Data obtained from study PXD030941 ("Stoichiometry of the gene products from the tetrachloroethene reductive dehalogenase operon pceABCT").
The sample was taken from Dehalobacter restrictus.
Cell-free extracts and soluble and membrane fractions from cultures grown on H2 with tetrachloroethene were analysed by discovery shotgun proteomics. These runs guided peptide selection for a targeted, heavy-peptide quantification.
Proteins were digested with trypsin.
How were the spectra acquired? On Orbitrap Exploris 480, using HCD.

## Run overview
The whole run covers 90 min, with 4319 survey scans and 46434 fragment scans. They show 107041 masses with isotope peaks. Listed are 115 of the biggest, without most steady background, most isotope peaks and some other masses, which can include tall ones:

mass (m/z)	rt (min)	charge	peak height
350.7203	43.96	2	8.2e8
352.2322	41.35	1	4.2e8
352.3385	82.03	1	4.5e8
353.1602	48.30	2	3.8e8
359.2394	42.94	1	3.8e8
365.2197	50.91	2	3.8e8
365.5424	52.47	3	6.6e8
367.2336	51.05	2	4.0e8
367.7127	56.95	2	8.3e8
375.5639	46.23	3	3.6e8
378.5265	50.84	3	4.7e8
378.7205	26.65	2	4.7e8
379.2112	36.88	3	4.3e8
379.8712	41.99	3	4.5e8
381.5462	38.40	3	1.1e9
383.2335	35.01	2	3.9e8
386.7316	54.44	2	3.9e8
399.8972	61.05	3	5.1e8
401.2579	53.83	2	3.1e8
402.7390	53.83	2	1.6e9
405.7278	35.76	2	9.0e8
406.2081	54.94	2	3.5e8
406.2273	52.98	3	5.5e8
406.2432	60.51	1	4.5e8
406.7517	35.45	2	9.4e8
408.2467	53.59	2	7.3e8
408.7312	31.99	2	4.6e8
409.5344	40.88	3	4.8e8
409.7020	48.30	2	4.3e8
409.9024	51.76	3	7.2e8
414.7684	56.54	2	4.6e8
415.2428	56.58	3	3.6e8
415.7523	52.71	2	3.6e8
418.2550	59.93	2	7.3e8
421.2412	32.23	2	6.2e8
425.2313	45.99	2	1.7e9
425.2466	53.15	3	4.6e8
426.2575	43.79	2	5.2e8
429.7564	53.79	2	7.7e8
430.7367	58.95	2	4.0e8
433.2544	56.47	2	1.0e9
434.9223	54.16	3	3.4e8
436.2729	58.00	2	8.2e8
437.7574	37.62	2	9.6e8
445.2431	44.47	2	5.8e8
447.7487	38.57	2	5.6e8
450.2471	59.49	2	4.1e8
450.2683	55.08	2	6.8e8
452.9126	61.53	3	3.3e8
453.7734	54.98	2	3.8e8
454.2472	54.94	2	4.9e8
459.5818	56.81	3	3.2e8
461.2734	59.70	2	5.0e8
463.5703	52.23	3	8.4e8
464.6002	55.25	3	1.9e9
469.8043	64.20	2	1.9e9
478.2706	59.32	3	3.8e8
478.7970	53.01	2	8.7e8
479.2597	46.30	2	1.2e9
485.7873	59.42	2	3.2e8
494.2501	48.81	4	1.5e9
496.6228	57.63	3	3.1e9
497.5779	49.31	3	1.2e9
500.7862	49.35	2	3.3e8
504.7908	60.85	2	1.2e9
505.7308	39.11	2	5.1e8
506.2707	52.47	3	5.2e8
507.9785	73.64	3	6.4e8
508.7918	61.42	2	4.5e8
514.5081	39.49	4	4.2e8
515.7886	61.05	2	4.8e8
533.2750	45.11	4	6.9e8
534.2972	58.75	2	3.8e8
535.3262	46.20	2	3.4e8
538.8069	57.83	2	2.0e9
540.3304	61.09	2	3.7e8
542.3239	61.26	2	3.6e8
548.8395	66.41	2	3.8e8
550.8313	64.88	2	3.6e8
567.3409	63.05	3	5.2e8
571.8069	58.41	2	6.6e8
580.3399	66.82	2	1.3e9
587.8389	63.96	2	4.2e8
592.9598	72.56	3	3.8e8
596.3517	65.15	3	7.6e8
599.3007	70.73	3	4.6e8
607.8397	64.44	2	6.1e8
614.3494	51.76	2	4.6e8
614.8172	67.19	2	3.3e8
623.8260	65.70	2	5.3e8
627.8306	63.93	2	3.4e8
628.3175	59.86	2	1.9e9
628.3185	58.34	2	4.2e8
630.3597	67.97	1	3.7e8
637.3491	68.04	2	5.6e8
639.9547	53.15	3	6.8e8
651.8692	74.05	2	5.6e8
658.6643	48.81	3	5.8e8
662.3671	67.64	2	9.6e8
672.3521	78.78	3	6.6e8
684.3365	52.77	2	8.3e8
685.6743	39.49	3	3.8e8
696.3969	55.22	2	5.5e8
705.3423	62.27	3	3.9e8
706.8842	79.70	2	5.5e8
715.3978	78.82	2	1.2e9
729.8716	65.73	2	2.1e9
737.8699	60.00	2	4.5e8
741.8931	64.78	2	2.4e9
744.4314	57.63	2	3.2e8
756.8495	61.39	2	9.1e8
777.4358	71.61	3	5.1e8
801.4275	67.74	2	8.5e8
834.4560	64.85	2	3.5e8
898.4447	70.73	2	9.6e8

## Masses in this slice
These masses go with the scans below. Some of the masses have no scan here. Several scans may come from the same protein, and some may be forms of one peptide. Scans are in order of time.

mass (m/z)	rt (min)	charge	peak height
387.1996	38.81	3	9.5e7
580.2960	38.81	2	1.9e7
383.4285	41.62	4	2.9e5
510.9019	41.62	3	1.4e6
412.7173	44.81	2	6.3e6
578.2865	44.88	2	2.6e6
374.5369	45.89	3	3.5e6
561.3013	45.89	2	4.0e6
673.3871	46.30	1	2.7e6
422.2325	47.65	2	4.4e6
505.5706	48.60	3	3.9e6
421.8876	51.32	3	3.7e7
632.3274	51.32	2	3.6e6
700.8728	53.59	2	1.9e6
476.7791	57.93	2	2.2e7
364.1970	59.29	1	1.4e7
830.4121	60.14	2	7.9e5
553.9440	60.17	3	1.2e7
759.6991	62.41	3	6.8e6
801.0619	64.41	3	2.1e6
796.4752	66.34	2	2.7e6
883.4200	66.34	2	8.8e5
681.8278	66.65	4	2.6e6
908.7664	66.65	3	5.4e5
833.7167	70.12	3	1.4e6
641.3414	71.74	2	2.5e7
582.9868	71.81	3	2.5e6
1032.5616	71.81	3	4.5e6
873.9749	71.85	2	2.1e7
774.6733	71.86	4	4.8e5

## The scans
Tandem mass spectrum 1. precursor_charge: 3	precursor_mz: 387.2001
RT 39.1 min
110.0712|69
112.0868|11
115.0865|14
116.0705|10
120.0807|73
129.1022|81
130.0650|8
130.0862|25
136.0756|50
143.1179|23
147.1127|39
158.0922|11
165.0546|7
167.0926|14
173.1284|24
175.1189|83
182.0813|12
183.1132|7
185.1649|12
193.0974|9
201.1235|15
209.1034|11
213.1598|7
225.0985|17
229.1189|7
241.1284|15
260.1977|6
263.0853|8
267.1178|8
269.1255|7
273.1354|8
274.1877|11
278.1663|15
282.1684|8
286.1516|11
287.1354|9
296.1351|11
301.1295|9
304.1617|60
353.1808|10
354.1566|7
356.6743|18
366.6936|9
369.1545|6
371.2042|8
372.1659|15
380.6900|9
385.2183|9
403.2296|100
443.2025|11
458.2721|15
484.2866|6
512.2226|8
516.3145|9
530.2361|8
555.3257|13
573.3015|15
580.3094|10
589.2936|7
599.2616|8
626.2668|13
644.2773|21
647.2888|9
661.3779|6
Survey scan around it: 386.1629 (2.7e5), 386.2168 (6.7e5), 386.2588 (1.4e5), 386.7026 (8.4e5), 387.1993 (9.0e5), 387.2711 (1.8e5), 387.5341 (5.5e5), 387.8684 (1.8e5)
What each peak is:
- 403.23: y3
- 175.12: y1
- 120.08: imm F
- 110.07: imm H
- 304.16: y2
- 644.28: b6
- 225.10: int SH
- 372.17: b3
- 201.12: int VE-CO
- 626.27: b6-H2O
- 185.16: int IV-CO
- 296.14: int SHA
- 443.20: b4
- 209.10: int HA
- 158.09: y1-NH3
- 112.09: imm R-NH3
- 286.15: y2-H2O
- 287.14: y2-NH3
- 516.31: y4
- 385.22: y3-H2O
- 512.22: b5-H2O
- 530.24: b5
- 213.16: int IV
- 354.16: b3-H2O
- 229.12: int VE
Leading candidate: FSHASNIVER (confidence 0.99)

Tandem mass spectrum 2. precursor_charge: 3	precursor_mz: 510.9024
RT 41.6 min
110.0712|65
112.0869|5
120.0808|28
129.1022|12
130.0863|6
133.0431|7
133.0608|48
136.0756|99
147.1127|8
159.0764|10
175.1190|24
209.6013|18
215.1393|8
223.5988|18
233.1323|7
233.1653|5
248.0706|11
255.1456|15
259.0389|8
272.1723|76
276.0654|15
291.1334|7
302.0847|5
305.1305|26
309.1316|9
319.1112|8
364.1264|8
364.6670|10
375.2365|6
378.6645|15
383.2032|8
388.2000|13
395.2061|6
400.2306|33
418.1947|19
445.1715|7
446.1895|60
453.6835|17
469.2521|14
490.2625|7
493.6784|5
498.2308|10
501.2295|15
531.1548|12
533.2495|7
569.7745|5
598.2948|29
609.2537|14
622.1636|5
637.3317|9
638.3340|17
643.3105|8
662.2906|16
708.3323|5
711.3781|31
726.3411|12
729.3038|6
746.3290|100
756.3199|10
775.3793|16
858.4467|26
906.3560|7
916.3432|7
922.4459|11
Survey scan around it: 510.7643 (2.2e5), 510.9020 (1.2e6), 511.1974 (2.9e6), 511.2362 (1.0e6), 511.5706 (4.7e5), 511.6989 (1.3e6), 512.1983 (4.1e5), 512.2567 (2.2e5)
What each peak is:
- 136.08: imm Y
- 272.17: y2
- 110.07: imm H
- 446.19: b4
- 711.38: y6-CH4SO
- 598.29: y5-CH4SO
- 120.08: imm F
- 858.45: y7-CH4SO
- 305.13: b5^2+
- 175.12: y1
- 418.19: a4
- 223.60: b4^2+
- 775.38: y6
- 662.29: y5
- 378.66: b6^2+
- 255.15: y2-NH3
- 609.25: b5
- 469.25: y4-CH4SO
- 922.45: y7
- 756.32: b6
- 309.13: b3
- 533.25: y4
- 112.09: imm R-NH3
Leading candidate: HGNHYFIEM(ox)NPR (confidence 0.99)

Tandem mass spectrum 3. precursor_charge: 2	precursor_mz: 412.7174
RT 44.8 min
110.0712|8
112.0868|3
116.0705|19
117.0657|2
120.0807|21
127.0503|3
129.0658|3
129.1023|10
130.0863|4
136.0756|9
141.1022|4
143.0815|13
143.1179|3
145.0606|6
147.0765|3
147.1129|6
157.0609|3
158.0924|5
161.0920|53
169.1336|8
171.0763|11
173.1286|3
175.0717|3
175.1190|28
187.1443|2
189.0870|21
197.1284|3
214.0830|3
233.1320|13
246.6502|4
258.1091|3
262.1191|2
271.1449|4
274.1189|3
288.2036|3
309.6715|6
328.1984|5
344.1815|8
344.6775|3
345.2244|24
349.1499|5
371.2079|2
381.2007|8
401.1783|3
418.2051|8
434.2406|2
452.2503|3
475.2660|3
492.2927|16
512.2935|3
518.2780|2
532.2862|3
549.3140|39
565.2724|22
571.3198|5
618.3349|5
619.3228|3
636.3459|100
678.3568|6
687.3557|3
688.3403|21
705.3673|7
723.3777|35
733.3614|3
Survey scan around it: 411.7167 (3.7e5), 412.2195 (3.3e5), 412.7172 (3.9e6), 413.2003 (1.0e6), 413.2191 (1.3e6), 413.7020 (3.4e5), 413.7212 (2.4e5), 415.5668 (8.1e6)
What each peak is:
- 636.35: y6
- 161.09: a2
- 549.31: y5
- 723.38: y7
- 175.12: y1
- 345.22: y3
- 120.08: imm F
- 189.09: b2
- 492.29: y4
- 171.08: b2-H2O
- 705.37: y7-H2O
- 309.67: y6-H2O^2+
- 145.06: int SG
- 328.20: y3-NH3
- 349.15: int SGFG
- 618.33: y6-H2O
- 158.09: y1-NH3
- 246.65: y4^2+
- 127.05: int SG-H2O
- 619.32: y6-NH3
- 258.11: b3-H2O
- 475.27: y4-NH3
- 532.29: y5-NH3
- 288.20: y2
- 175.07: int SS
- 147.08: int SS-CO
- 112.09: imm R-NH3
- 157.06: int SS-H2O
- 262.12: int GFG
- 117.07: int SG-CO
Leading candidate: TSSGFGIR (confidence 0.99)

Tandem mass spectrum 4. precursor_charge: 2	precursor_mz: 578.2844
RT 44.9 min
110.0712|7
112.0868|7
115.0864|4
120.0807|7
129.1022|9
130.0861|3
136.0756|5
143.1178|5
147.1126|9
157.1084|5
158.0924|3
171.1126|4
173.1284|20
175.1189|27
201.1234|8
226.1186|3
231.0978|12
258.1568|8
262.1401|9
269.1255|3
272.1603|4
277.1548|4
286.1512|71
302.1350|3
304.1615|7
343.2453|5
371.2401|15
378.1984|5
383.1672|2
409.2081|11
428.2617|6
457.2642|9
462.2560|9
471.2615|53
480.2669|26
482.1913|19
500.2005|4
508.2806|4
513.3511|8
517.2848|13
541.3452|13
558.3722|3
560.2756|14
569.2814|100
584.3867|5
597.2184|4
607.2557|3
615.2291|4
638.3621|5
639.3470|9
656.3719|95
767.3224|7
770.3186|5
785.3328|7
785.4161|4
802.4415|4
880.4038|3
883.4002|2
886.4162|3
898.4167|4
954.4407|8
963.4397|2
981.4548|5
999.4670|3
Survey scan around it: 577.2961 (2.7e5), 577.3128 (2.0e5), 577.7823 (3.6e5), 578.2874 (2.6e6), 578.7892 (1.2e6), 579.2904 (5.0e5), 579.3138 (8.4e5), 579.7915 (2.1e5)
What each peak is:
- 173.13: a2
- 129.10: y1-H2O
- 262.14: y2
- 147.11: y1
- 954.44: y8
- 201.12: b2
- 770.32: y6
- 136.08: imm Y
- 272.16: b3
- 607.26: y5
- 130.09: y1-NH3
- 883.40: y7
Leading candidate: TVAIYSEEDK as its M+1 isotope (confidence 0.85) or other (confidence 0.15)

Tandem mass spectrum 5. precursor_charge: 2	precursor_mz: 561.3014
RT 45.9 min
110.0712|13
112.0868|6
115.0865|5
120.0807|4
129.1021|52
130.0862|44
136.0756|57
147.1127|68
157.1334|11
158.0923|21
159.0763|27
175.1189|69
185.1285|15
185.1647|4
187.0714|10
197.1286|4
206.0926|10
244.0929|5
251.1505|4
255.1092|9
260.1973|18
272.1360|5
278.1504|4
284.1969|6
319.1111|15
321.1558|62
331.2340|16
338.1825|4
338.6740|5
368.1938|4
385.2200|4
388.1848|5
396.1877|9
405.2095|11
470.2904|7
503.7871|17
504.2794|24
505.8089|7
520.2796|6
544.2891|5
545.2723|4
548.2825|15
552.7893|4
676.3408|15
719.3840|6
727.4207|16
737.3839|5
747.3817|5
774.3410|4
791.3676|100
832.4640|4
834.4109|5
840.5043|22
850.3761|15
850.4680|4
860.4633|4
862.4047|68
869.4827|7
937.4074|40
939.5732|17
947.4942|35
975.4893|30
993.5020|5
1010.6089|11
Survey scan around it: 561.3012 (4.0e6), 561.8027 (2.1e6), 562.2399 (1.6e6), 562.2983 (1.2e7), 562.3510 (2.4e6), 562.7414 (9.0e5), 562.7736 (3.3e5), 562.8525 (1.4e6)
What each peak is:
- 791.37: b6
- 862.40: b7
- 147.11: y1
- 136.08: imm Y
- 129.10: y1-H2O
- 130.09: y1-NH3
- 947.49: a8
- 975.49: b8
- 159.08: int DA-CO
- 260.20: y2
- 503.79: y8^2+
- 331.23: y3
- 185.13: int AL
- 676.34: b5
- 548.28: b4
- 157.13: int AL-CO
- 187.07: int DA
- 396.19: b6^2+
- 255.11: b2-NH3
- 112.09: imm R-NH3
- 338.67: b5^2+
- 272.14: b2
- 834.41: a7
- 737.38: y6
- 244.09: int QD
- 385.22: b3
- 774.34: b6-NH3
- 850.47: y7
- 552.79: precursor-NH3^2+
- 832.46: y7-H2O
- 368.19: b3-NH3
Leading candidate: DRLYQDALK (confidence 0.99)

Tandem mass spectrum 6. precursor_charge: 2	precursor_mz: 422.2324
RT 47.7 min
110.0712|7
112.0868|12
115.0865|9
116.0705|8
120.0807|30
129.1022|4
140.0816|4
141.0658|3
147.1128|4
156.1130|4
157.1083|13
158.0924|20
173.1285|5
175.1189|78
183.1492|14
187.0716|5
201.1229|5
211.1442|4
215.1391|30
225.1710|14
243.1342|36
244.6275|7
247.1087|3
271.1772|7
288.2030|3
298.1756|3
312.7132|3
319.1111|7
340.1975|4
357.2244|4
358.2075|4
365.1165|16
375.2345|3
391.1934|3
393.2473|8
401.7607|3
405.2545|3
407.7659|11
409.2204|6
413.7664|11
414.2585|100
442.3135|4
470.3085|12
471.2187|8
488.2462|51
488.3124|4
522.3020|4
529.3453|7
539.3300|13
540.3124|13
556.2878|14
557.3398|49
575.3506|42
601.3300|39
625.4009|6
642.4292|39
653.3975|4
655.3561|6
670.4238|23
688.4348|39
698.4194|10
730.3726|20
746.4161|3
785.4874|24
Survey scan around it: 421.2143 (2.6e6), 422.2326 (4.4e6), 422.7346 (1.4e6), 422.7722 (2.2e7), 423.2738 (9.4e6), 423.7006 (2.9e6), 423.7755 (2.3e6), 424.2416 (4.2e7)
What each peak is:
- 175.12: y1
- 488.25: y4
- 601.33: y5
- 243.13: b2
- 215.14: a2
- 158.09: y1-NH3
- 730.37: y6
- 157.11: y1-H2O
- 112.09: imm R-NH3
- 471.22: y4-NH3
- 244.63: y4^2+
- 298.18: int LPS
- 391.19: y3
Leading candidate: IELPSER (confidence 0.95)
Probably mixed in: RISLSIR, charge 2, m/z 422.77; its peaks: y2 288.20, b3 357.22, y3 375.23, b4 470.31, b5 557.34, y5 575.35, b6 670.42, y6 688.43

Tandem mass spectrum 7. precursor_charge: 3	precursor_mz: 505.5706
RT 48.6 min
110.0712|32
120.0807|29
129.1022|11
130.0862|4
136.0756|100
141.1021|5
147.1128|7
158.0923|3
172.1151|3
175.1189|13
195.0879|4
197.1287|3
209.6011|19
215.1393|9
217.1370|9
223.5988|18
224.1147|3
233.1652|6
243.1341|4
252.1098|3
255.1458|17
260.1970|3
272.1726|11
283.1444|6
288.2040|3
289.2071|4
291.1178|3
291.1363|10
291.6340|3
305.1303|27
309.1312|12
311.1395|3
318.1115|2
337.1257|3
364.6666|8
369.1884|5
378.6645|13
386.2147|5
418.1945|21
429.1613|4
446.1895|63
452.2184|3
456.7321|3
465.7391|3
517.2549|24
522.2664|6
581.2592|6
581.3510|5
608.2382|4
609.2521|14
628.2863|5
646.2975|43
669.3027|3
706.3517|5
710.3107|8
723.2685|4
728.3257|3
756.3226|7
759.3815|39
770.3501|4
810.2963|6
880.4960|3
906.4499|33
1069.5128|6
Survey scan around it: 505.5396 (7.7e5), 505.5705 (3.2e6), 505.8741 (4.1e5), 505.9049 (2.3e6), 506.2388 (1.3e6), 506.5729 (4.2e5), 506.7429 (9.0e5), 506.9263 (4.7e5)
Against scan 2, the neutral mass is about 16.00 Da lighter. Shared peaks include scan 2's b4, b4^2+, b5, b5^2+, b6, b6^2+, y1 and y2. Shifted by that mass: that scan's y4 to 517.25, y5 to 646.30, y6 to 759.38, y7 to 906.45.
What each peak is:
- 136.08: imm Y
- 446.19: b4
- 646.30: y5
- 759.38: y6
- 906.45: y7
- 110.07: imm H
- 120.08: imm F
- 305.13: b5^2+
- 517.25: y4
- 418.19: a4
- 223.60: b4^2+
- 255.15: y2-NH3
- 609.25: b5
- 175.12: y1
- 378.66: b6^2+
- 309.13: b3
- 272.17: y2
- 215.14: int IE-CO
- 756.32: b6
- 283.14: int YF-CO
- 1069.51: y8
- 581.26: a5
- 628.29: y5-H2O
- 386.21: y3
- 369.19: y3-NH3
- 195.09: b2
- 429.16: b4-NH3
- 243.13: int IE
- 311.14: int YF
- 158.09: y1-NH3
- 291.12: b3-H2O
- 252.11: int NH
- 224.11: int NH-CO
- 728.33: a6
Leading candidate: HGNHYFIEMNPR (confidence 0.99)

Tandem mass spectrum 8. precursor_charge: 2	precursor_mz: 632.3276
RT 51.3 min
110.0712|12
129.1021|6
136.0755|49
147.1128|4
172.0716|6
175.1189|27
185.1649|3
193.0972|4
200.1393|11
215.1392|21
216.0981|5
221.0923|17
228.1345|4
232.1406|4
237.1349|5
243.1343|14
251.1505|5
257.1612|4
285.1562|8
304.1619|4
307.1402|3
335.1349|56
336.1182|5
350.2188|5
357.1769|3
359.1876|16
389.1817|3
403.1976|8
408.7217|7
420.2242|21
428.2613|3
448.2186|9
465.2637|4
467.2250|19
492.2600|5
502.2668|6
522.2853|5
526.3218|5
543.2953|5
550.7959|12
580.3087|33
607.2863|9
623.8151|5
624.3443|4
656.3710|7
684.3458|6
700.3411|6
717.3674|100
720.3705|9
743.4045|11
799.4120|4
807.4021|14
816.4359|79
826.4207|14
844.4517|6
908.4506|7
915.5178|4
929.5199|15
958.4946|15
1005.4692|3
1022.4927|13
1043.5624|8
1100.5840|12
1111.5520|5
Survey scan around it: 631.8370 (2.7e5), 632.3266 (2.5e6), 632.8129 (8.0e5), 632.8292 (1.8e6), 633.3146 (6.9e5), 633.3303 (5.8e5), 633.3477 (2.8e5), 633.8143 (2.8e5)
What each peak is:
- 717.37: y5
- 816.44: y6
- 335.13: b3
- 136.08: imm Y
- 580.31: y4
- 175.12: y1
- 420.22: a4
- 467.23: y3
- 221.09: b2
- 359.19: y5^2+
- 929.52: y7
- 1100.58: y9
- 110.07: imm H
- 550.80: y9^2+
- 200.14: int NI-CO
- 448.22: b4
- 1043.56: y8
- 285.16: int GNI
- 408.72: y6^2+
- 700.34: y5-NH3
- 172.07: int GN
- 684.35: b6
- 623.82: precursor-NH3^2+
- 251.15: int HL
- 350.22: int IVH
- 522.29: y8^2+
- 237.13: int VH
- 304.16: y2
- 228.13: int NI
- 193.10: a2
- 465.26: y7^2+
- 799.41: y6-NH3
- 307.14: a3
Leading candidate: YGNIVHLYER (confidence 0.99)
Probably mixed in: LENTSLDM(ox)LGR, charge 2, m/z 632.81; its peaks: y2 232.14, b2 243.13, b3 357.18, y4 492.26, y5 607.29, y6 720.37, y7 807.40, y8 908.45, y9 1022.49

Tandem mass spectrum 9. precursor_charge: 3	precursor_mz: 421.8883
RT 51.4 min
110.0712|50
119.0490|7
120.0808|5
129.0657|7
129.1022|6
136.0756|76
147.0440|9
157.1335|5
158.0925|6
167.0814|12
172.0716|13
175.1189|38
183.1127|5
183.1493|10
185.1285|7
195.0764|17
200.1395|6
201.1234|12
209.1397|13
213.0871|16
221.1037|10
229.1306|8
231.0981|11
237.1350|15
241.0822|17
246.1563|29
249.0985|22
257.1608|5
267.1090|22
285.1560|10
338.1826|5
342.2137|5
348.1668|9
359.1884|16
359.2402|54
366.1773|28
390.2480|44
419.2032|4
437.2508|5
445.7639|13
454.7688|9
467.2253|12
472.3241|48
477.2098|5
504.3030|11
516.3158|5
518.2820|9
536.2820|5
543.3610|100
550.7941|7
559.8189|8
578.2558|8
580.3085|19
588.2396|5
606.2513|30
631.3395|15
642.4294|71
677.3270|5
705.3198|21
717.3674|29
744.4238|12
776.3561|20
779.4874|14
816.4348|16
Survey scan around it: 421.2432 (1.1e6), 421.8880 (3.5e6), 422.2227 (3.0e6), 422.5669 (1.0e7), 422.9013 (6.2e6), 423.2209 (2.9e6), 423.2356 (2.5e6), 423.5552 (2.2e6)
Same neutral mass as scan 8, in a different charge state and at about the same time. The peaks in common include that scan's y1, y3, y4, y5, y5^2+, y6 and y9^2+.
What each peak is:
- 136.08: imm Y
- 110.07: imm H
- 175.12: y1
- 717.37: y5
- 580.31: y4
- 816.43: y6
- 359.19: y5^2+
- 467.23: y3
- 285.16: int GNI
- 550.79: y9^2+
- 158.09: y1-NH3
Leading candidate: YGNIVHLYER (confidence 0.99)
Probably mixed in: EEVEHVALLAR, charge 3, m/z 422.57; its peaks: y2 246.16, y3 359.24, y4 472.32, y5 543.36, y6 642.43, y7 779.49

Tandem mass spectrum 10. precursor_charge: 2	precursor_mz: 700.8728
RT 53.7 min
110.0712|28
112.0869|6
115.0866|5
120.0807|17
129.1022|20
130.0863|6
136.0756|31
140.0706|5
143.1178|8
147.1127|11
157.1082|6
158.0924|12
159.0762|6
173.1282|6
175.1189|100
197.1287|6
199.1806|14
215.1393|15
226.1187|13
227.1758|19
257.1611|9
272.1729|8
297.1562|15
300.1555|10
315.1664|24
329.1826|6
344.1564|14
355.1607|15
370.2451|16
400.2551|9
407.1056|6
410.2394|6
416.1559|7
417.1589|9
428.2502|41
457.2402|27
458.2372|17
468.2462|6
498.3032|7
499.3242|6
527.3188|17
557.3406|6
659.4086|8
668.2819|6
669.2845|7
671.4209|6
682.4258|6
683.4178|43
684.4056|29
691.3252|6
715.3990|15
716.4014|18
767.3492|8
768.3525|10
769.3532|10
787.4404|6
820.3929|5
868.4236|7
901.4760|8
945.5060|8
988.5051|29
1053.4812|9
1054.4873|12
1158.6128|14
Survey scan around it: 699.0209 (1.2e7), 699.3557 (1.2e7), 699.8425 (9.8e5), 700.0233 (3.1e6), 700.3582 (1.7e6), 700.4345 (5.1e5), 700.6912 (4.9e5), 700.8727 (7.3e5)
What each peak is:
- 175.12: y1
- 988.51: y9
- 215.14: a2
- 1158.61: y11
- 158.09: y1-NH3
- 300.16: b3
- 272.17: y2
- 901.48: y8
- 112.09: imm R-NH3
- 557.34: y5
- 157.11: y1-H2O
Leading candidate: EIGISSQESVVPR (confidence 0.99)

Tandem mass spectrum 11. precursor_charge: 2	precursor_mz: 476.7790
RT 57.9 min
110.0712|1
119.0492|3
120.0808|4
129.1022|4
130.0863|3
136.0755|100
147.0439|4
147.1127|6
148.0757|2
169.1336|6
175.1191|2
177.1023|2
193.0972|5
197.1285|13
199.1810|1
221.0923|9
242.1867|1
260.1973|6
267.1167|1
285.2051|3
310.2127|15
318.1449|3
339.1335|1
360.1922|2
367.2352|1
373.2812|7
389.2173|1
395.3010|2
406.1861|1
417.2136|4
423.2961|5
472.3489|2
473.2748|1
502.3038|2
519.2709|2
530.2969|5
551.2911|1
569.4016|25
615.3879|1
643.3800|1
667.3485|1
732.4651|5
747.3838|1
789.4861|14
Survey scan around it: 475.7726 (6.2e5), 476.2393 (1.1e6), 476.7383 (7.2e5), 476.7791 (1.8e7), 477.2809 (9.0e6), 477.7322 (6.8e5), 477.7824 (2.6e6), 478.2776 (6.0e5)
What each peak is:
- 136.08: imm Y
- 569.40: y5
- 310.21: int PVI
- 789.49: y7
- 197.13: int PV
- 221.09: b2
- 373.28: y3
- 260.20: y2
- 147.11: y1
- 169.13: int PV-CO
- 193.10: a2
- 732.47: y6
- 423.30: int PVIL
- 129.10: y1-H2O
- 417.21: int GYPV
- 285.21: y5^2+
- 130.09: y1-NH3
- 318.14: int GYP
- 472.35: y4
- 360.19: int YPV
- 473.27: int YPVI
- 242.19: y2-H2O
Leading candidate: YGYPVILK (confidence 0.99)

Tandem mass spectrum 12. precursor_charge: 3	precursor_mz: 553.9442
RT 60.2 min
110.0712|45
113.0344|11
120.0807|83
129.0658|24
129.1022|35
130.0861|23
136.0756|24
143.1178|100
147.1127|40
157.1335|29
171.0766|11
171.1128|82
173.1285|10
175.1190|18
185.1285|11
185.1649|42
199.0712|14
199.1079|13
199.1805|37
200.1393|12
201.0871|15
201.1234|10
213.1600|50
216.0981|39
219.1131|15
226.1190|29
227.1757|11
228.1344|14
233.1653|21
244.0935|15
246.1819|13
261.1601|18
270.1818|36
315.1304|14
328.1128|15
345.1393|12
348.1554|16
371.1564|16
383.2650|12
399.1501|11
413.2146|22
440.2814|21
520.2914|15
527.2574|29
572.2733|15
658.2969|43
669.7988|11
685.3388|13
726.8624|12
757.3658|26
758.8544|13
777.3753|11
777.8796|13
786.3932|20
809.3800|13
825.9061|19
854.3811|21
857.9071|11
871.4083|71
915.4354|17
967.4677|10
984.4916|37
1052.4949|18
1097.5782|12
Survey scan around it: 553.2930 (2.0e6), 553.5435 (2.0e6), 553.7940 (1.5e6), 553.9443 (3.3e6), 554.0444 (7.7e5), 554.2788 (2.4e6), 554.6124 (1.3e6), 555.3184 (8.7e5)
What each peak is:
- 120.08: imm F
- 871.41: y7
- 110.07: imm H
- 658.30: y5
- 147.11: y1
- 216.10: b2
- 984.49: y8
- 129.10: y1-H2O
- 527.26: y4
- 757.37: y6
- 130.09: y1-NH3
- 413.21: y3
- 854.38: y7-NH3
- 348.16: int EAF
- 328.11: b3-NH3
- 315.13: int NEA
- 199.07: b2-NH3
- 1097.58: y9
- 345.14: b3
- 399.15: b4-NH3
- 967.47: y8-NH3
Leading candidate: TNEAFLINVMNHEK (confidence 0.99)
Probably mixed in: AVVLIPTM(ox)GFLHEGHQSMVK, charge 4, m/z 553.29; its peaks: b2 171.11, y2 246.18, b3 270.18, b4 383.27, y7 786.39, y8 915.44, y9 1052.49

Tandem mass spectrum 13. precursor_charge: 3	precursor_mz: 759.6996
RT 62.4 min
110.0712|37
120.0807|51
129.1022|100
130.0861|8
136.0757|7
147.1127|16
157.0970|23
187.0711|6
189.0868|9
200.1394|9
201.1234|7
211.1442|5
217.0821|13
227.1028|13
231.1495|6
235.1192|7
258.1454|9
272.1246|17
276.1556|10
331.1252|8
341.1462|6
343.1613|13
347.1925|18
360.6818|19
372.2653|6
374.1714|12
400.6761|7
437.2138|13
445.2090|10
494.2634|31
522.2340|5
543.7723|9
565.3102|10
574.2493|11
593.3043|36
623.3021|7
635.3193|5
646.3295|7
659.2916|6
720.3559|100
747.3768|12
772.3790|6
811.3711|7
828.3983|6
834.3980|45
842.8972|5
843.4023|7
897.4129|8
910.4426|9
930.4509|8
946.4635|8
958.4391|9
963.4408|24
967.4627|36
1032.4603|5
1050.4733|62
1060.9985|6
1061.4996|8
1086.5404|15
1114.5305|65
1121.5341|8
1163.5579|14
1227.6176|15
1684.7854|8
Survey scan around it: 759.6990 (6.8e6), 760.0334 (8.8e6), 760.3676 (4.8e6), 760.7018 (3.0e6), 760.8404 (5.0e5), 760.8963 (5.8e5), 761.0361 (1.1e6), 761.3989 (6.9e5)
What each peak is:
- 720.36: y6
- 129.10: a2
- 1114.53: b11
- 1050.47: y9
- 120.08: imm F
- 834.40: y7
- 110.07: imm H
- 967.46: b10
- 593.30: b6
- 494.26: y4
- 963.44: y8
- 157.10: b2
- 360.68: y6^2+
- 347.19: y3
- 272.12: b3
- 147.11: y1
- 1086.54: a11
- 1227.62: b12
- 1163.56: y10
- 217.08: int SE
- 437.21: int DAIH
- 227.10: int PE
- 343.16: b4
- 374.17: int PEF
- 747.38: b8
- 574.25: int PEFAE
- 565.31: a6
- 445.21: int PEFA
- 276.16: y2
- 910.44: b9
- 189.09: int SE-CO
- 258.15: y2-H2O
- 1061.50: y19^2+ 13C
- 130.09: y1-NH3
- 331.13: int SEN
- 1684.79: y15
- 136.08: imm Y
- 235.12: int HP
- 201.12: int LS
- 623.30: y5
- 843.40: y15^2+ 13C
- 341.15: int ENP
- 187.07: int DA
- 1061.00: y19^2+
- 1032.46: y9-H2O
- 635.32: int PGYGFL
- 522.23: int PGYGF
- 842.90: y15^2+
Leading candidate: GVDAIHPGYGFLSENPEFAEK (confidence 0.99)

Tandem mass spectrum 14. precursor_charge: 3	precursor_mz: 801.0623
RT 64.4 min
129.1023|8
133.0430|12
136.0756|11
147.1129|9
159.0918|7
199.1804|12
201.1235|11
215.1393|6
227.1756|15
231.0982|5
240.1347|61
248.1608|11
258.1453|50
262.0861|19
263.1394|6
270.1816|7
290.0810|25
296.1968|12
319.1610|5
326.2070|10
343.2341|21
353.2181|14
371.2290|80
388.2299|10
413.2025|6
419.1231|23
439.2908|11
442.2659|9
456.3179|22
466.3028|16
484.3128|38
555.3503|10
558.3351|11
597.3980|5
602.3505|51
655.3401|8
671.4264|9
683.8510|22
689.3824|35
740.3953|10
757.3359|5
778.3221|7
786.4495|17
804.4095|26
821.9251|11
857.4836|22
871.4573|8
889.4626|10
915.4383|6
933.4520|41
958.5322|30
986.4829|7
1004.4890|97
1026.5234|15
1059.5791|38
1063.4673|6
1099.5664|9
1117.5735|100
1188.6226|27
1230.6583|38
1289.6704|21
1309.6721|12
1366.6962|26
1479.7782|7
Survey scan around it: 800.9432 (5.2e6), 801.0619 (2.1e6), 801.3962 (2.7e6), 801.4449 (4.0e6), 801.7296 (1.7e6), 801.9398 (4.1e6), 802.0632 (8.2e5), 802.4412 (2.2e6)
What each peak is:
- 1366.70: y13
- 290.08: b2
- 419.12: b3
- 683.85: y13^2+
- 262.09: a2
- 1026.52: y9
- 1309.67: y12
- 133.04: a1
- 136.08: imm Y
- 821.93: y15^2+
- 889.46: y8
- 740.40: y14^2+
- 147.11: y1
- 871.46: y16^2+
- 655.34: y12^2+
- 129.10: y1-H2O
- 1479.78: y14
- 319.16: y3
Leading candidate: C(cam)EEAGIVYIGPSVHTLENLGDK (confidence 0.99)
Probably mixed in: GSLLIIAEDSPGSITK, charge 2, m/z 800.94; its peaks: y2 248.16, b3 258.15, b4 371.23, b5 484.31, b6 597.40, y6 602.35, y7 689.38, y8 804.41, y9 933.45, y10 1004.49, y11 1117.57, y12 1230.66

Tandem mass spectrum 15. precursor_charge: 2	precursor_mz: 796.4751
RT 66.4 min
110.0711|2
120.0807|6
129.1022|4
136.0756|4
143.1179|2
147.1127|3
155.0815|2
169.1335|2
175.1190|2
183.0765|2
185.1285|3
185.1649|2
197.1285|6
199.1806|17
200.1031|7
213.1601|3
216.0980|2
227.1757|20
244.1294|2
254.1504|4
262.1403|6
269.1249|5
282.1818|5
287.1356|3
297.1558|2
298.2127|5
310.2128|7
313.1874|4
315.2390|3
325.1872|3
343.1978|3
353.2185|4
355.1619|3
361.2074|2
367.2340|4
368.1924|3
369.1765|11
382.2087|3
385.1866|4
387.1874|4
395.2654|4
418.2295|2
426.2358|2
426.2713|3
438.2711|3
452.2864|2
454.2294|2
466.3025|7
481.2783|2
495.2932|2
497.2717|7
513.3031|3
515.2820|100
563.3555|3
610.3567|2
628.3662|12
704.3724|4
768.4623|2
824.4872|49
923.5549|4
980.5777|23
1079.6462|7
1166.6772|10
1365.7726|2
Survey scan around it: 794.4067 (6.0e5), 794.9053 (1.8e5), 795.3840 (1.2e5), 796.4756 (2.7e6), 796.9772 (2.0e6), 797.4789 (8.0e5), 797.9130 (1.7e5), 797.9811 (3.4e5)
What each peak is:
- 515.28: y5
- 824.49: y8
- 980.58: y10
- 227.18: b2
- 199.18: a2
- 628.37: y6
- 369.18: int PGVD
- 1166.68: y12
- 200.10: int AQ
- 497.27: y5-H2O
- 1079.65: y11
- 310.21: int PVI
- 197.13: int VP
- 262.14: y2
- 298.21: b3
- 269.12: int AQS-H2O
- 129.10: y1-H2O
- 313.19: int LAQ
- 923.55: y9
- 353.22: int VGVP
- 254.15: int GVP
- 367.23: int VIPG
- 287.14: int AQS
- 213.16: int VI
- 343.20: y3-H2O
- 513.30: b5
- 426.27: b4
- 563.36: int PVIPGV
- 147.11: y1
- 185.13: int LA
- 244.13: y2-H2O
- 155.08: int PG
- 169.13: int VP-CO
- 185.16: int VI-CO
- 418.23: y4
- 216.10: int QS
- 1365.77: y14
- 610.36: y6-H2O
- 495.29: b5-H2O
- 361.21: y3
- 768.46: b8
Leading candidate: LLAQSVGVPVIPGVDK (confidence 0.99)

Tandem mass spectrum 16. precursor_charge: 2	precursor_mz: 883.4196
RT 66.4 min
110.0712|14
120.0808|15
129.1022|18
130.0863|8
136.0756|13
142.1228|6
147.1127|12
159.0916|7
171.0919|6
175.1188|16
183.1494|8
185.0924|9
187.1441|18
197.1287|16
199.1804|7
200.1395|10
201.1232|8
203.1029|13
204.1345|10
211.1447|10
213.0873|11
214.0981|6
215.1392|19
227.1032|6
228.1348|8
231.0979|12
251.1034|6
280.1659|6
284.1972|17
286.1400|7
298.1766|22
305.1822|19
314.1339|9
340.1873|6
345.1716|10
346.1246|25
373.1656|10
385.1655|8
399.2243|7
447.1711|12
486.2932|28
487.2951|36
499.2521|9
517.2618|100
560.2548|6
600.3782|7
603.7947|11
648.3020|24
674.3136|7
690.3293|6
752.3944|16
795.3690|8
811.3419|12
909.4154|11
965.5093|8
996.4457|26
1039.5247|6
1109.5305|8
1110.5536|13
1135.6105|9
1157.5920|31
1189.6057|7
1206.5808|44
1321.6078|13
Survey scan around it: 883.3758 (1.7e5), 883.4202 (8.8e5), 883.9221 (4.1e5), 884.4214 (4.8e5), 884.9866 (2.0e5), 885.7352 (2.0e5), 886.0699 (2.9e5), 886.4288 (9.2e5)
What each peak is:
- 517.26: y5
- 1206.58: y11
- 996.45: y9
- 346.12: int TED
- 648.30: y6
- 298.18: b3-H2O
- 305.18: y3
- 215.14: b2
- 187.14: a2
- 129.10: y1-H2O
- 197.13: b2-H2O
- 120.08: imm F
- 203.10: int TT
- 1321.61: y12
- 147.11: y1
- 231.10: int TE
- 447.17: int TTED
- 603.79: y11^2+
- 909.42: y8
- 213.09: int DP
- 211.14: int PL
- 204.13: y2
- 499.25: y5-H2O
- 314.13: int PDT
- 185.09: int DP-CO
- 795.37: y7
- 1109.53: y10
- 201.12: int LS
- 130.09: y1-NH3
- 183.15: int PL-CO
- 560.25: b5
- 690.33: int PLSNFM
Leading candidate: ITTEDPLSNFMPDTGK (confidence 0.99)

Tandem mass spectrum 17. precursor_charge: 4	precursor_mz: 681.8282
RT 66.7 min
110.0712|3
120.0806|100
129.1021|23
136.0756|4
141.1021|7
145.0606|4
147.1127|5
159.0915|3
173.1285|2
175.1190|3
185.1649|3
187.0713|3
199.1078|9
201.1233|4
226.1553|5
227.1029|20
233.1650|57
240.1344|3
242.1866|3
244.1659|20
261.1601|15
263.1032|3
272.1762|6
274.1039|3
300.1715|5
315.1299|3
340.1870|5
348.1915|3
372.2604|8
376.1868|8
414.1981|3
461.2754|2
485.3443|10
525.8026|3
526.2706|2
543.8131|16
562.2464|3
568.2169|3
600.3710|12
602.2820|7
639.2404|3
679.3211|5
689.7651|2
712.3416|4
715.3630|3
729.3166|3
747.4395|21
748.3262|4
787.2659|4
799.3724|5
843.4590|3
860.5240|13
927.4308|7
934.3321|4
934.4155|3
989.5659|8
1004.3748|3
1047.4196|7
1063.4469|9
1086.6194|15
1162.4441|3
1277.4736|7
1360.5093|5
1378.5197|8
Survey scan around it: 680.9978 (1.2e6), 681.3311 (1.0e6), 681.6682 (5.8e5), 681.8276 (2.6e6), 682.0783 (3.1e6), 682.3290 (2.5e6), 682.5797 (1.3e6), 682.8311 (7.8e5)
What each peak is:
- 120.08: imm F
- 233.17: a2
- 129.10: y1-H2O
- 747.44: y6
- 244.17: y2
- 227.10: int PE
- 543.81: y9^2+
- 261.16: b2
- 1086.62: y9
- 860.52: y7
- 600.37: y5
- 485.34: y4
- 199.11: int TP
- 989.57: y8
- 376.19: int FID
- 372.26: y3
- 602.28: int PELFD
- 1047.42: b9
- 147.11: y1
- 340.19: int PEL
- 226.16: y2-H2O
- 145.06: int SG
- 201.12: int LS
- 187.07: int GE
- 242.19: int IK
- 263.10: int FD
- 274.10: int SGE
- 715.36: int PELFDI
- 110.07: imm H
- 348.19: b3
- 173.13: int LS-CO
Leading candidate: FLSGEC(cam)DTHFIDDTPELFDIKPK (confidence 0.99)
Probably mixed in: EANVIGTPGAGFGASGEGFFR, charge 3, m/z 681.00; its peaks: y1 175.12, b3 315.13, b4 414.20, y6 712.34, y7 799.37, y9 927.43

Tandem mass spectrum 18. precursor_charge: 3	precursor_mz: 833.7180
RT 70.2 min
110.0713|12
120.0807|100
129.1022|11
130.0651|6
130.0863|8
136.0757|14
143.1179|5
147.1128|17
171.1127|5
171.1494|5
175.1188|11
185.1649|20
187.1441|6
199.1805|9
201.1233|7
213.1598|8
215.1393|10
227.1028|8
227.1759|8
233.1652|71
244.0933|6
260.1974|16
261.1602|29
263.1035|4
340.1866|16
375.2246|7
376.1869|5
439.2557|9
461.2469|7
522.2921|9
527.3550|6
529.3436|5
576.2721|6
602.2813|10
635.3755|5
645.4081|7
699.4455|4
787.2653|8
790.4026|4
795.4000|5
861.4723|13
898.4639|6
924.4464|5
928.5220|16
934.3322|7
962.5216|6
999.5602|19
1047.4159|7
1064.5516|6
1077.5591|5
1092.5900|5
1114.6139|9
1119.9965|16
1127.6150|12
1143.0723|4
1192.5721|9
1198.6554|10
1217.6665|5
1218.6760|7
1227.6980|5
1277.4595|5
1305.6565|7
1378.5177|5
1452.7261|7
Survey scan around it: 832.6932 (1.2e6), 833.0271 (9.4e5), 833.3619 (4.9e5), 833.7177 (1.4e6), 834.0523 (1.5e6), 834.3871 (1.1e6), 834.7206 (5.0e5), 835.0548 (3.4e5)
Relative to scan 17, the neutral mass is about 225.15 Da lighter. The peaks in common include scan 17's b2, b9 and y1. Moved by the same mass: scan 17's y4 to 260.20 (y2 here), y5 to 375.22 (y3 here), y6 to 522.29 (y4 here), y7 to 635.38 (y5 here), y9 to 861.47 (y7 here).
What each peak is:
- 120.08: imm F
- 233.17: a2
- 261.16: b2
- 147.11: y1
- 1120.00: y19^2+
- 260.20: y2
- 340.19: int PEL
- 861.47: y7
- 110.07: imm H
- 129.10: y1-H2O
- 602.28: int PELFD
- 1192.57: y10
- 522.29: y4
- 227.10: int PE
- 130.09: y1-NH3
- 1452.73: y12
- 375.22: y3
- 1305.66: y11
- 1047.42: b9
- 201.12: int LS
- 962.52: y8
- 795.40: y13^2+
- 635.38: y5
- 376.19: int FID
- 263.10: int FD
Leading candidate: FLSGEC(cam)DTHFIDDTPELFDIK (confidence 0.99)

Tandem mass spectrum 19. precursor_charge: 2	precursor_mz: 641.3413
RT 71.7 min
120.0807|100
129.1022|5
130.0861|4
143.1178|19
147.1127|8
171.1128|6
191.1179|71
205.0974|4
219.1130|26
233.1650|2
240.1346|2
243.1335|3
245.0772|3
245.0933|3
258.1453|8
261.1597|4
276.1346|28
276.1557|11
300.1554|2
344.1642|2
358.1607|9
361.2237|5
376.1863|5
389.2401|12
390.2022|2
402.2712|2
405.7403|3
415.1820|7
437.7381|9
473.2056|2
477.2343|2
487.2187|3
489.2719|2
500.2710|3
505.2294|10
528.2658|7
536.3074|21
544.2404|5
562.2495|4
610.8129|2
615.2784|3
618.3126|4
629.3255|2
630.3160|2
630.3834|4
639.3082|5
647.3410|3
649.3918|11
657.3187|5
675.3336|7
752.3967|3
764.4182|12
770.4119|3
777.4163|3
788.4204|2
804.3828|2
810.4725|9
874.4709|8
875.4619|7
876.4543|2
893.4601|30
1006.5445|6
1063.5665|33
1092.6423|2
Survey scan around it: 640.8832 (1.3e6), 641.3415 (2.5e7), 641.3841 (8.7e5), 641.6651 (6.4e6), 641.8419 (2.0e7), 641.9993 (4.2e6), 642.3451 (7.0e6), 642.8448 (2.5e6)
What each peak is:
- 120.08: imm F
- 191.12: a2
- 1063.57: y9
- 893.46: y7
- 276.13: b3
- 219.11: b2
- 536.31: y4
- 389.24: y3
- 764.42: y6
- 649.39: y5
- 276.16: y2
- 505.23: int EDIF
- 358.16: int IED
- 147.11: y1
- 258.15: y2-H2O
- 415.18: int GIED
- 129.10: y1-H2O
- 376.19: int DIF
- 130.09: y1-NH3
- 261.16: int IF
- 205.10: int FG
- 245.08: int ED
- 615.28: b6-H2O
- 243.13: int IE
- 233.17: int IF-CO
- 390.20: int FIE
- 489.27: int DIFI
Leading candidate: AFGIEDIFIEK (confidence 0.99)
Probably mixed in: LGEGTGAALMFPM(ox)VEAALK, charge 3, m/z 641.33; its peaks: b2 171.11, b3 300.16, y4 402.27, y6 630.38, b8 657.32, y7 777.42, y8 874.47

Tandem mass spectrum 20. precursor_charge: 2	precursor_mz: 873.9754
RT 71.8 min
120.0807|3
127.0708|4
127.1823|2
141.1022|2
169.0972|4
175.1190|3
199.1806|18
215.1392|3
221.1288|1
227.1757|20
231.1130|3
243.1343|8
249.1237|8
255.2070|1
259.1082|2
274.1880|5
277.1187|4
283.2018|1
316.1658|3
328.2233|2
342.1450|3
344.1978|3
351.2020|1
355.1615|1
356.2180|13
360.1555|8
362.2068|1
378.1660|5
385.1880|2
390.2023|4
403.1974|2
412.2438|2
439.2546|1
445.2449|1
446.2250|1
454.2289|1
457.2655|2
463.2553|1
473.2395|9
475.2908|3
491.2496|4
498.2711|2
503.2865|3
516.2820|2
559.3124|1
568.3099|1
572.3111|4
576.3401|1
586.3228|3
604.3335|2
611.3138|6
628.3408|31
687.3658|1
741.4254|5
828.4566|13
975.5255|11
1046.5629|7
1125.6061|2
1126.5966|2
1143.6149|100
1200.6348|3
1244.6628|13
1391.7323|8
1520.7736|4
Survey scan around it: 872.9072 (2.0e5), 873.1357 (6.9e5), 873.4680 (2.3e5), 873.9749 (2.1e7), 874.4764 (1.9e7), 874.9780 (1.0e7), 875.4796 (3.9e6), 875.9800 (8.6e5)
What each peak is:
- 1143.61: y10
- 628.34: y5
- 227.18: b2
- 199.18: a2
- 356.22: b3
- 1244.66: y11
- 828.46: y7
- 975.53: y8
- 360.16: int EFT-H2O
- 1391.73: y12
- 243.13: int LE
- 249.12: int FT
- 1046.56: y9
- 611.31: y5-NH3
- 274.19: y2
- 741.43: y6
- 378.17: int EFT
- 1520.77: y13
- 491.25: int LEFT
- 277.12: int EF
- 169.10: int PA
- 572.31: y10^2+
- 390.20: int LEF
- 175.12: y1
- 231.11: int FT-H2O
- 215.14: int LE-CO
- 120.08: imm F
- 586.32: b5-H2O
- 316.17: int PAF
- 475.29: a4
- 503.29: b4
- 259.11: int EF-H2O
- 604.33: b5
- 1126.60: y10-NH3
- 328.22: a3
- 403.20: int PAFS
- 1125.61: y10-H2O
- 516.28: int PAFSI
- 141.10: int PA-CO
- 454.23: int PQEV
- 355.16: int PQE
- 445.24: int FSIP
- 576.34: a5
- 221.13: int FT-CO
- 687.37: y12-H2O^2+
Leading candidate: ILEFTPAFSIPQEVR (confidence 0.99)

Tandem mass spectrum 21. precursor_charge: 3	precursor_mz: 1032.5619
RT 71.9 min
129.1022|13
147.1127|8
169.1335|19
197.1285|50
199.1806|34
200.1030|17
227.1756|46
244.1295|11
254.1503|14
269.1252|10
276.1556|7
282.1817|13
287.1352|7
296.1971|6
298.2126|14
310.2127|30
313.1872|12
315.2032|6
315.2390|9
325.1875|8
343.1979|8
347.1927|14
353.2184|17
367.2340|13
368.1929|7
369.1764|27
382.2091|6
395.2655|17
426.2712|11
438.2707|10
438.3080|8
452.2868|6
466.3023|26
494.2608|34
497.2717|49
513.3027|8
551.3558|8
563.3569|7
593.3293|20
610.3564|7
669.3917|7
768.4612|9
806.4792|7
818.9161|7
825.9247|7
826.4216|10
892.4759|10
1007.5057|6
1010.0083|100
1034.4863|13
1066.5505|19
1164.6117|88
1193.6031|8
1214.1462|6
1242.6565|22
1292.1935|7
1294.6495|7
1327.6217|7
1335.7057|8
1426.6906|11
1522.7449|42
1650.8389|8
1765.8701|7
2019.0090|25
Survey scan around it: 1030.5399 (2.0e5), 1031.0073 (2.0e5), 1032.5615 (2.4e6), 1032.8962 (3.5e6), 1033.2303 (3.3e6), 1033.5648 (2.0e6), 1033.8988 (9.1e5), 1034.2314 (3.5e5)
Compared with scan 15, this peptide measures about 1503.73 Da heavier. The peaks in common include scan 15's b2, b3, b4, b5, b8 and y1. Moved by the same mass: scan 15's y2 to 1765.87 (y16 here), y5 to 2019.01 (y19 here).
What each peak is:
- 1010.01: y19^2+
- 1164.61: y22^2+
- 197.13: int VP
- 497.27: int PGVDK
- 227.18: b2
- 1522.74: y14
- 199.18: a2
- 494.26: y4
- 310.21: int PVI
- 369.18: int PGVD
- 2019.01: y19
- 1242.66: y24^2+
- 593.33: y5
- 1066.55: y20^2+
- 169.13: int VP-CO
- 353.22: int VGVP
- 200.10: int AQ
- 254.15: int GVP
- 347.19: y3
- 298.21: b3
- 129.10: y1-H2O
- 367.23: int VIPG
- 313.19: int LAQ
- 426.27: b4
- 244.13: int DK
- 892.48: y8
- 826.42: y15^2+ 13C
- 269.13: int AQS-H2O
- 768.46: b8
- 1335.71: y26^2+
- 1650.84: y15
- 1193.60: y11
- 147.11: y1
- 343.20: int VDK
- 513.30: b5
- 669.39: b7
- 287.14: int AQS
- 1292.19: y25^2+
- 276.16: y2
- 1765.87: y16
- 1294.65: y12
- 563.36: int PVIPGV
- 825.92: y15^2+
- 1007.51: y9
- 1214.15: y23^2+
- 296.20: int VPV
Leading candidate: LLAQSVGVPVIPGVDKPMTSVDEAVVFAEK (confidence 0.99)

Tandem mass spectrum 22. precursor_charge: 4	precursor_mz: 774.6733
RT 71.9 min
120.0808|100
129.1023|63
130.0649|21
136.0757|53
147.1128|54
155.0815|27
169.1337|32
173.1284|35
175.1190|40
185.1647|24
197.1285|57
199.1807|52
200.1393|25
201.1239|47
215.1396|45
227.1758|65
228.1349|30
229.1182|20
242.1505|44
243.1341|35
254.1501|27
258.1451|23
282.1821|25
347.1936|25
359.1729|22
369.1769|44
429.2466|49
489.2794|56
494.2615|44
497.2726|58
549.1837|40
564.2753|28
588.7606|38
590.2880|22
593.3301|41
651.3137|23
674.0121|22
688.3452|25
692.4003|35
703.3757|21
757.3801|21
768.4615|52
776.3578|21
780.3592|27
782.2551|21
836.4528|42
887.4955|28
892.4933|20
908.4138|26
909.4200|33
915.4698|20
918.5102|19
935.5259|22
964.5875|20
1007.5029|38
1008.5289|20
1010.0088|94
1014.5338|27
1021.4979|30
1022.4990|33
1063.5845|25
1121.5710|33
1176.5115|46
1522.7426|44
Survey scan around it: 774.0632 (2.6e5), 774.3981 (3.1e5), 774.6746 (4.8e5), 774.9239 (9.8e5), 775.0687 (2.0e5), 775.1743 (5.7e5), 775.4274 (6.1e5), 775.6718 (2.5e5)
Same neutral mass as scan 21, in a different charge state and at about the same time. The peaks in common include that scan's b8, y1, y3, y4, y5, y9, y14 and y19^2+.
What each peak is:
- 120.08: imm F
- 1010.01: y19^2+
- 227.18: b2
- 129.10: y1-H2O
- 497.27: int PGVDK
- 147.11: y1
- 199.18: a2
- 768.46: b8
- 494.26: y4
- 369.18: int PGVD
- 1522.74: y14
- 593.33: y5
- 1007.50: y9
- 692.40: y6
- 254.15: int GVP
- 347.19: y3
- 258.15: y2-H2O
- 964.59: b10
Leading candidate: LLAQSVGVPVIPGVDKPMTSVDEAVVFAEK (confidence 0.90)

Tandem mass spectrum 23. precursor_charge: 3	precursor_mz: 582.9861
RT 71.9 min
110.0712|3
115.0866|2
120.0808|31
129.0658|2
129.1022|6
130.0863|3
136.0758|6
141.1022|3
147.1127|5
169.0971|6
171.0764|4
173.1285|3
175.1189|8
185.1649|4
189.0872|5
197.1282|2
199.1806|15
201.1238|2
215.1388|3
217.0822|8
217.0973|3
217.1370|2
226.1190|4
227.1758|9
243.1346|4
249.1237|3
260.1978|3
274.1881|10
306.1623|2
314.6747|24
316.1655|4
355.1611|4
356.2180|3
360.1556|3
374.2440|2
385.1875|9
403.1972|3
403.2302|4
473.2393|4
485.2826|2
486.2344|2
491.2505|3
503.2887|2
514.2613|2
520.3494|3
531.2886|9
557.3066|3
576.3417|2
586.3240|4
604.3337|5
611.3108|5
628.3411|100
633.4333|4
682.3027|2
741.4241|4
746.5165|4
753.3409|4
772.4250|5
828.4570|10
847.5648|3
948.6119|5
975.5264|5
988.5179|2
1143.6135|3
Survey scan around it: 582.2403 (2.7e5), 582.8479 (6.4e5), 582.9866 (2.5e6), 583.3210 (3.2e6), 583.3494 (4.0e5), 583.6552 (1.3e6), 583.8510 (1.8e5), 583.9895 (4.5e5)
Same neutral mass as scan 20, in a different charge state and at about the same time. Shared peaks include scan 20's b5, y1, y2, y5, y6, y7, y8 and y10.
What each peak is:
- 628.34: y5
- 120.08: imm F
- 314.67: y5^2+
- 199.18: a2
- 274.19: y2
- 828.46: y7
- 227.18: b2
- 531.29: y4
- 175.12: y1
- 169.10: int PA
- 604.33: b5
- 772.43: b7
- 975.53: y8
- 611.31: y5-NH3
- 226.12: int PQ
- 586.32: b5-H2O
- 741.42: y6
- 243.13: int LE
- 355.16: int PQE
- 316.17: int PAF
- 403.23: y3
- 403.20: int PAFS
- 249.12: int FT
- 356.22: b3
- 141.10: int PA-CO
- 491.25: int LEFT
- 215.14: int LE-CO
- 173.13: int SI-CO
- 1143.61: y10
- 306.16: y5-NH3^2+
- 514.26: y4-NH3
- 201.12: int SI
- 576.34: a5
- 503.29: b4
- 988.52: b9-H2O
Leading candidate: ILEFTPAFSIPQEVR (confidence 0.99)

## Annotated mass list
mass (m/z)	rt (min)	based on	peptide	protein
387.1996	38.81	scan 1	FSHASNIVER	-
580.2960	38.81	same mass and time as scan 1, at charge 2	FSHASNIVER	-
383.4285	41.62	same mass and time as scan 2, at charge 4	HGNHYFIEM(ox)NPR	Pyruvate carboxylase (A0A857DFD8)
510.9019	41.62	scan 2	HGNHYFIEM(ox)NPR	Pyruvate carboxylase (A0A857DFD8)
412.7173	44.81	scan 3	TSSGFGIR	Pyruvate carboxylase (A0A857DFD8)
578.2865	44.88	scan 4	TVAIYSEEDK as its M+1 isotope	Pyruvate carboxylase (A0A857DFD8)
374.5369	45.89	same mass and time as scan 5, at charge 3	DRLYQDALK	Pyruvate carboxylase (A0A857DFD8)
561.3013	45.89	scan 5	DRLYQDALK	Pyruvate carboxylase (A0A857DFD8)
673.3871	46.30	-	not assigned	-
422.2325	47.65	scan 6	IELPSER	Pyruvate carboxylase (A0A857DFD8)
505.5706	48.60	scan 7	HGNHYFIEMNPR	Pyruvate carboxylase (A0A857DFD8)
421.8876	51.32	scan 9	YGNIVHLYER	Pyruvate carboxylase (A0A857DFD8)
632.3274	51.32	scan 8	YGNIVHLYER	Pyruvate carboxylase (A0A857DFD8)
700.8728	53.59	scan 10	EIGISSQESVVPR	Pyruvate carboxylase (A0A857DFD8)
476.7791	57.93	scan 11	YGYPVILK	Pyruvate carboxylase (A0A857DFD8)
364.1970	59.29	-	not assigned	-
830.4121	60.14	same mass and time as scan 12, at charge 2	TNEAFLINVMNHEK	Pyruvate carboxylase (A0A857DFD8)
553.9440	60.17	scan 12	TNEAFLINVMNHEK	Pyruvate carboxylase (A0A857DFD8)
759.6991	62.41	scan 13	GVDAIHPGYGFLSENPEFAEK	Pyruvate carboxylase (A0A857DFD8)
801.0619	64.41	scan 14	C(cam)EEAGIVYIGPSVHTLENLGDK	Pyruvate carboxylase (A0A857DFD8)
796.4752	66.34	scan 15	LLAQSVGVPVIPGVDK	Pyruvate carboxylase (A0A857DFD8)
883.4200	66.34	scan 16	ITTEDPLSNFMPDTGK	Pyruvate carboxylase (A0A857DFD8)
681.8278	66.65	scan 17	FLSGEC(cam)DTHFIDDTPELFDIKPK	Pyruvate carboxylase (A0A857DFD8)
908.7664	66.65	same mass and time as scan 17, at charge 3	FLSGEC(cam)DTHFIDDTPELFDIKPK	Pyruvate carboxylase (A0A857DFD8)
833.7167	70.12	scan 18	FLSGEC(cam)DTHFIDDTPELFDIK	Pyruvate carboxylase (A0A857DFD8)
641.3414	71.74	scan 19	AFGIEDIFIEK	Pyruvate carboxylase (A0A857DFD8)
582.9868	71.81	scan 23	ILEFTPAFSIPQEVR	Pyruvate carboxylase (A0A857DFD8)
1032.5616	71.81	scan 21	LLAQSVGVPVIPGVDKPMTSVDEAVVFAEK	Pyruvate carboxylase (A0A857DFD8)
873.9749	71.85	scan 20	ILEFTPAFSIPQEVR	Pyruvate carboxylase (A0A857DFD8)
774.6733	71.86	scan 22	LLAQSVGVPVIPGVDKPMTSVDEAVVFAEK	Pyruvate carboxylase (A0A857DFD8)

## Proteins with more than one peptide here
- Scans 2, 3, 4, 5, 6, 7, 8, 9, 10, 11, 12, 13, 14, 15, 16, 17, 18, 19, 20, 21, 22 and 23: 18 peptides of Pyruvate carboxylase (GQ588_04750, A0A857DFD8). These scans cover residues 32-41, 79-121, 126-163, 196-206, 223-232, 243-266, 286-297, 330-342, 350-365, 371-378, 429-465 and 499-505 of its 1144 residues.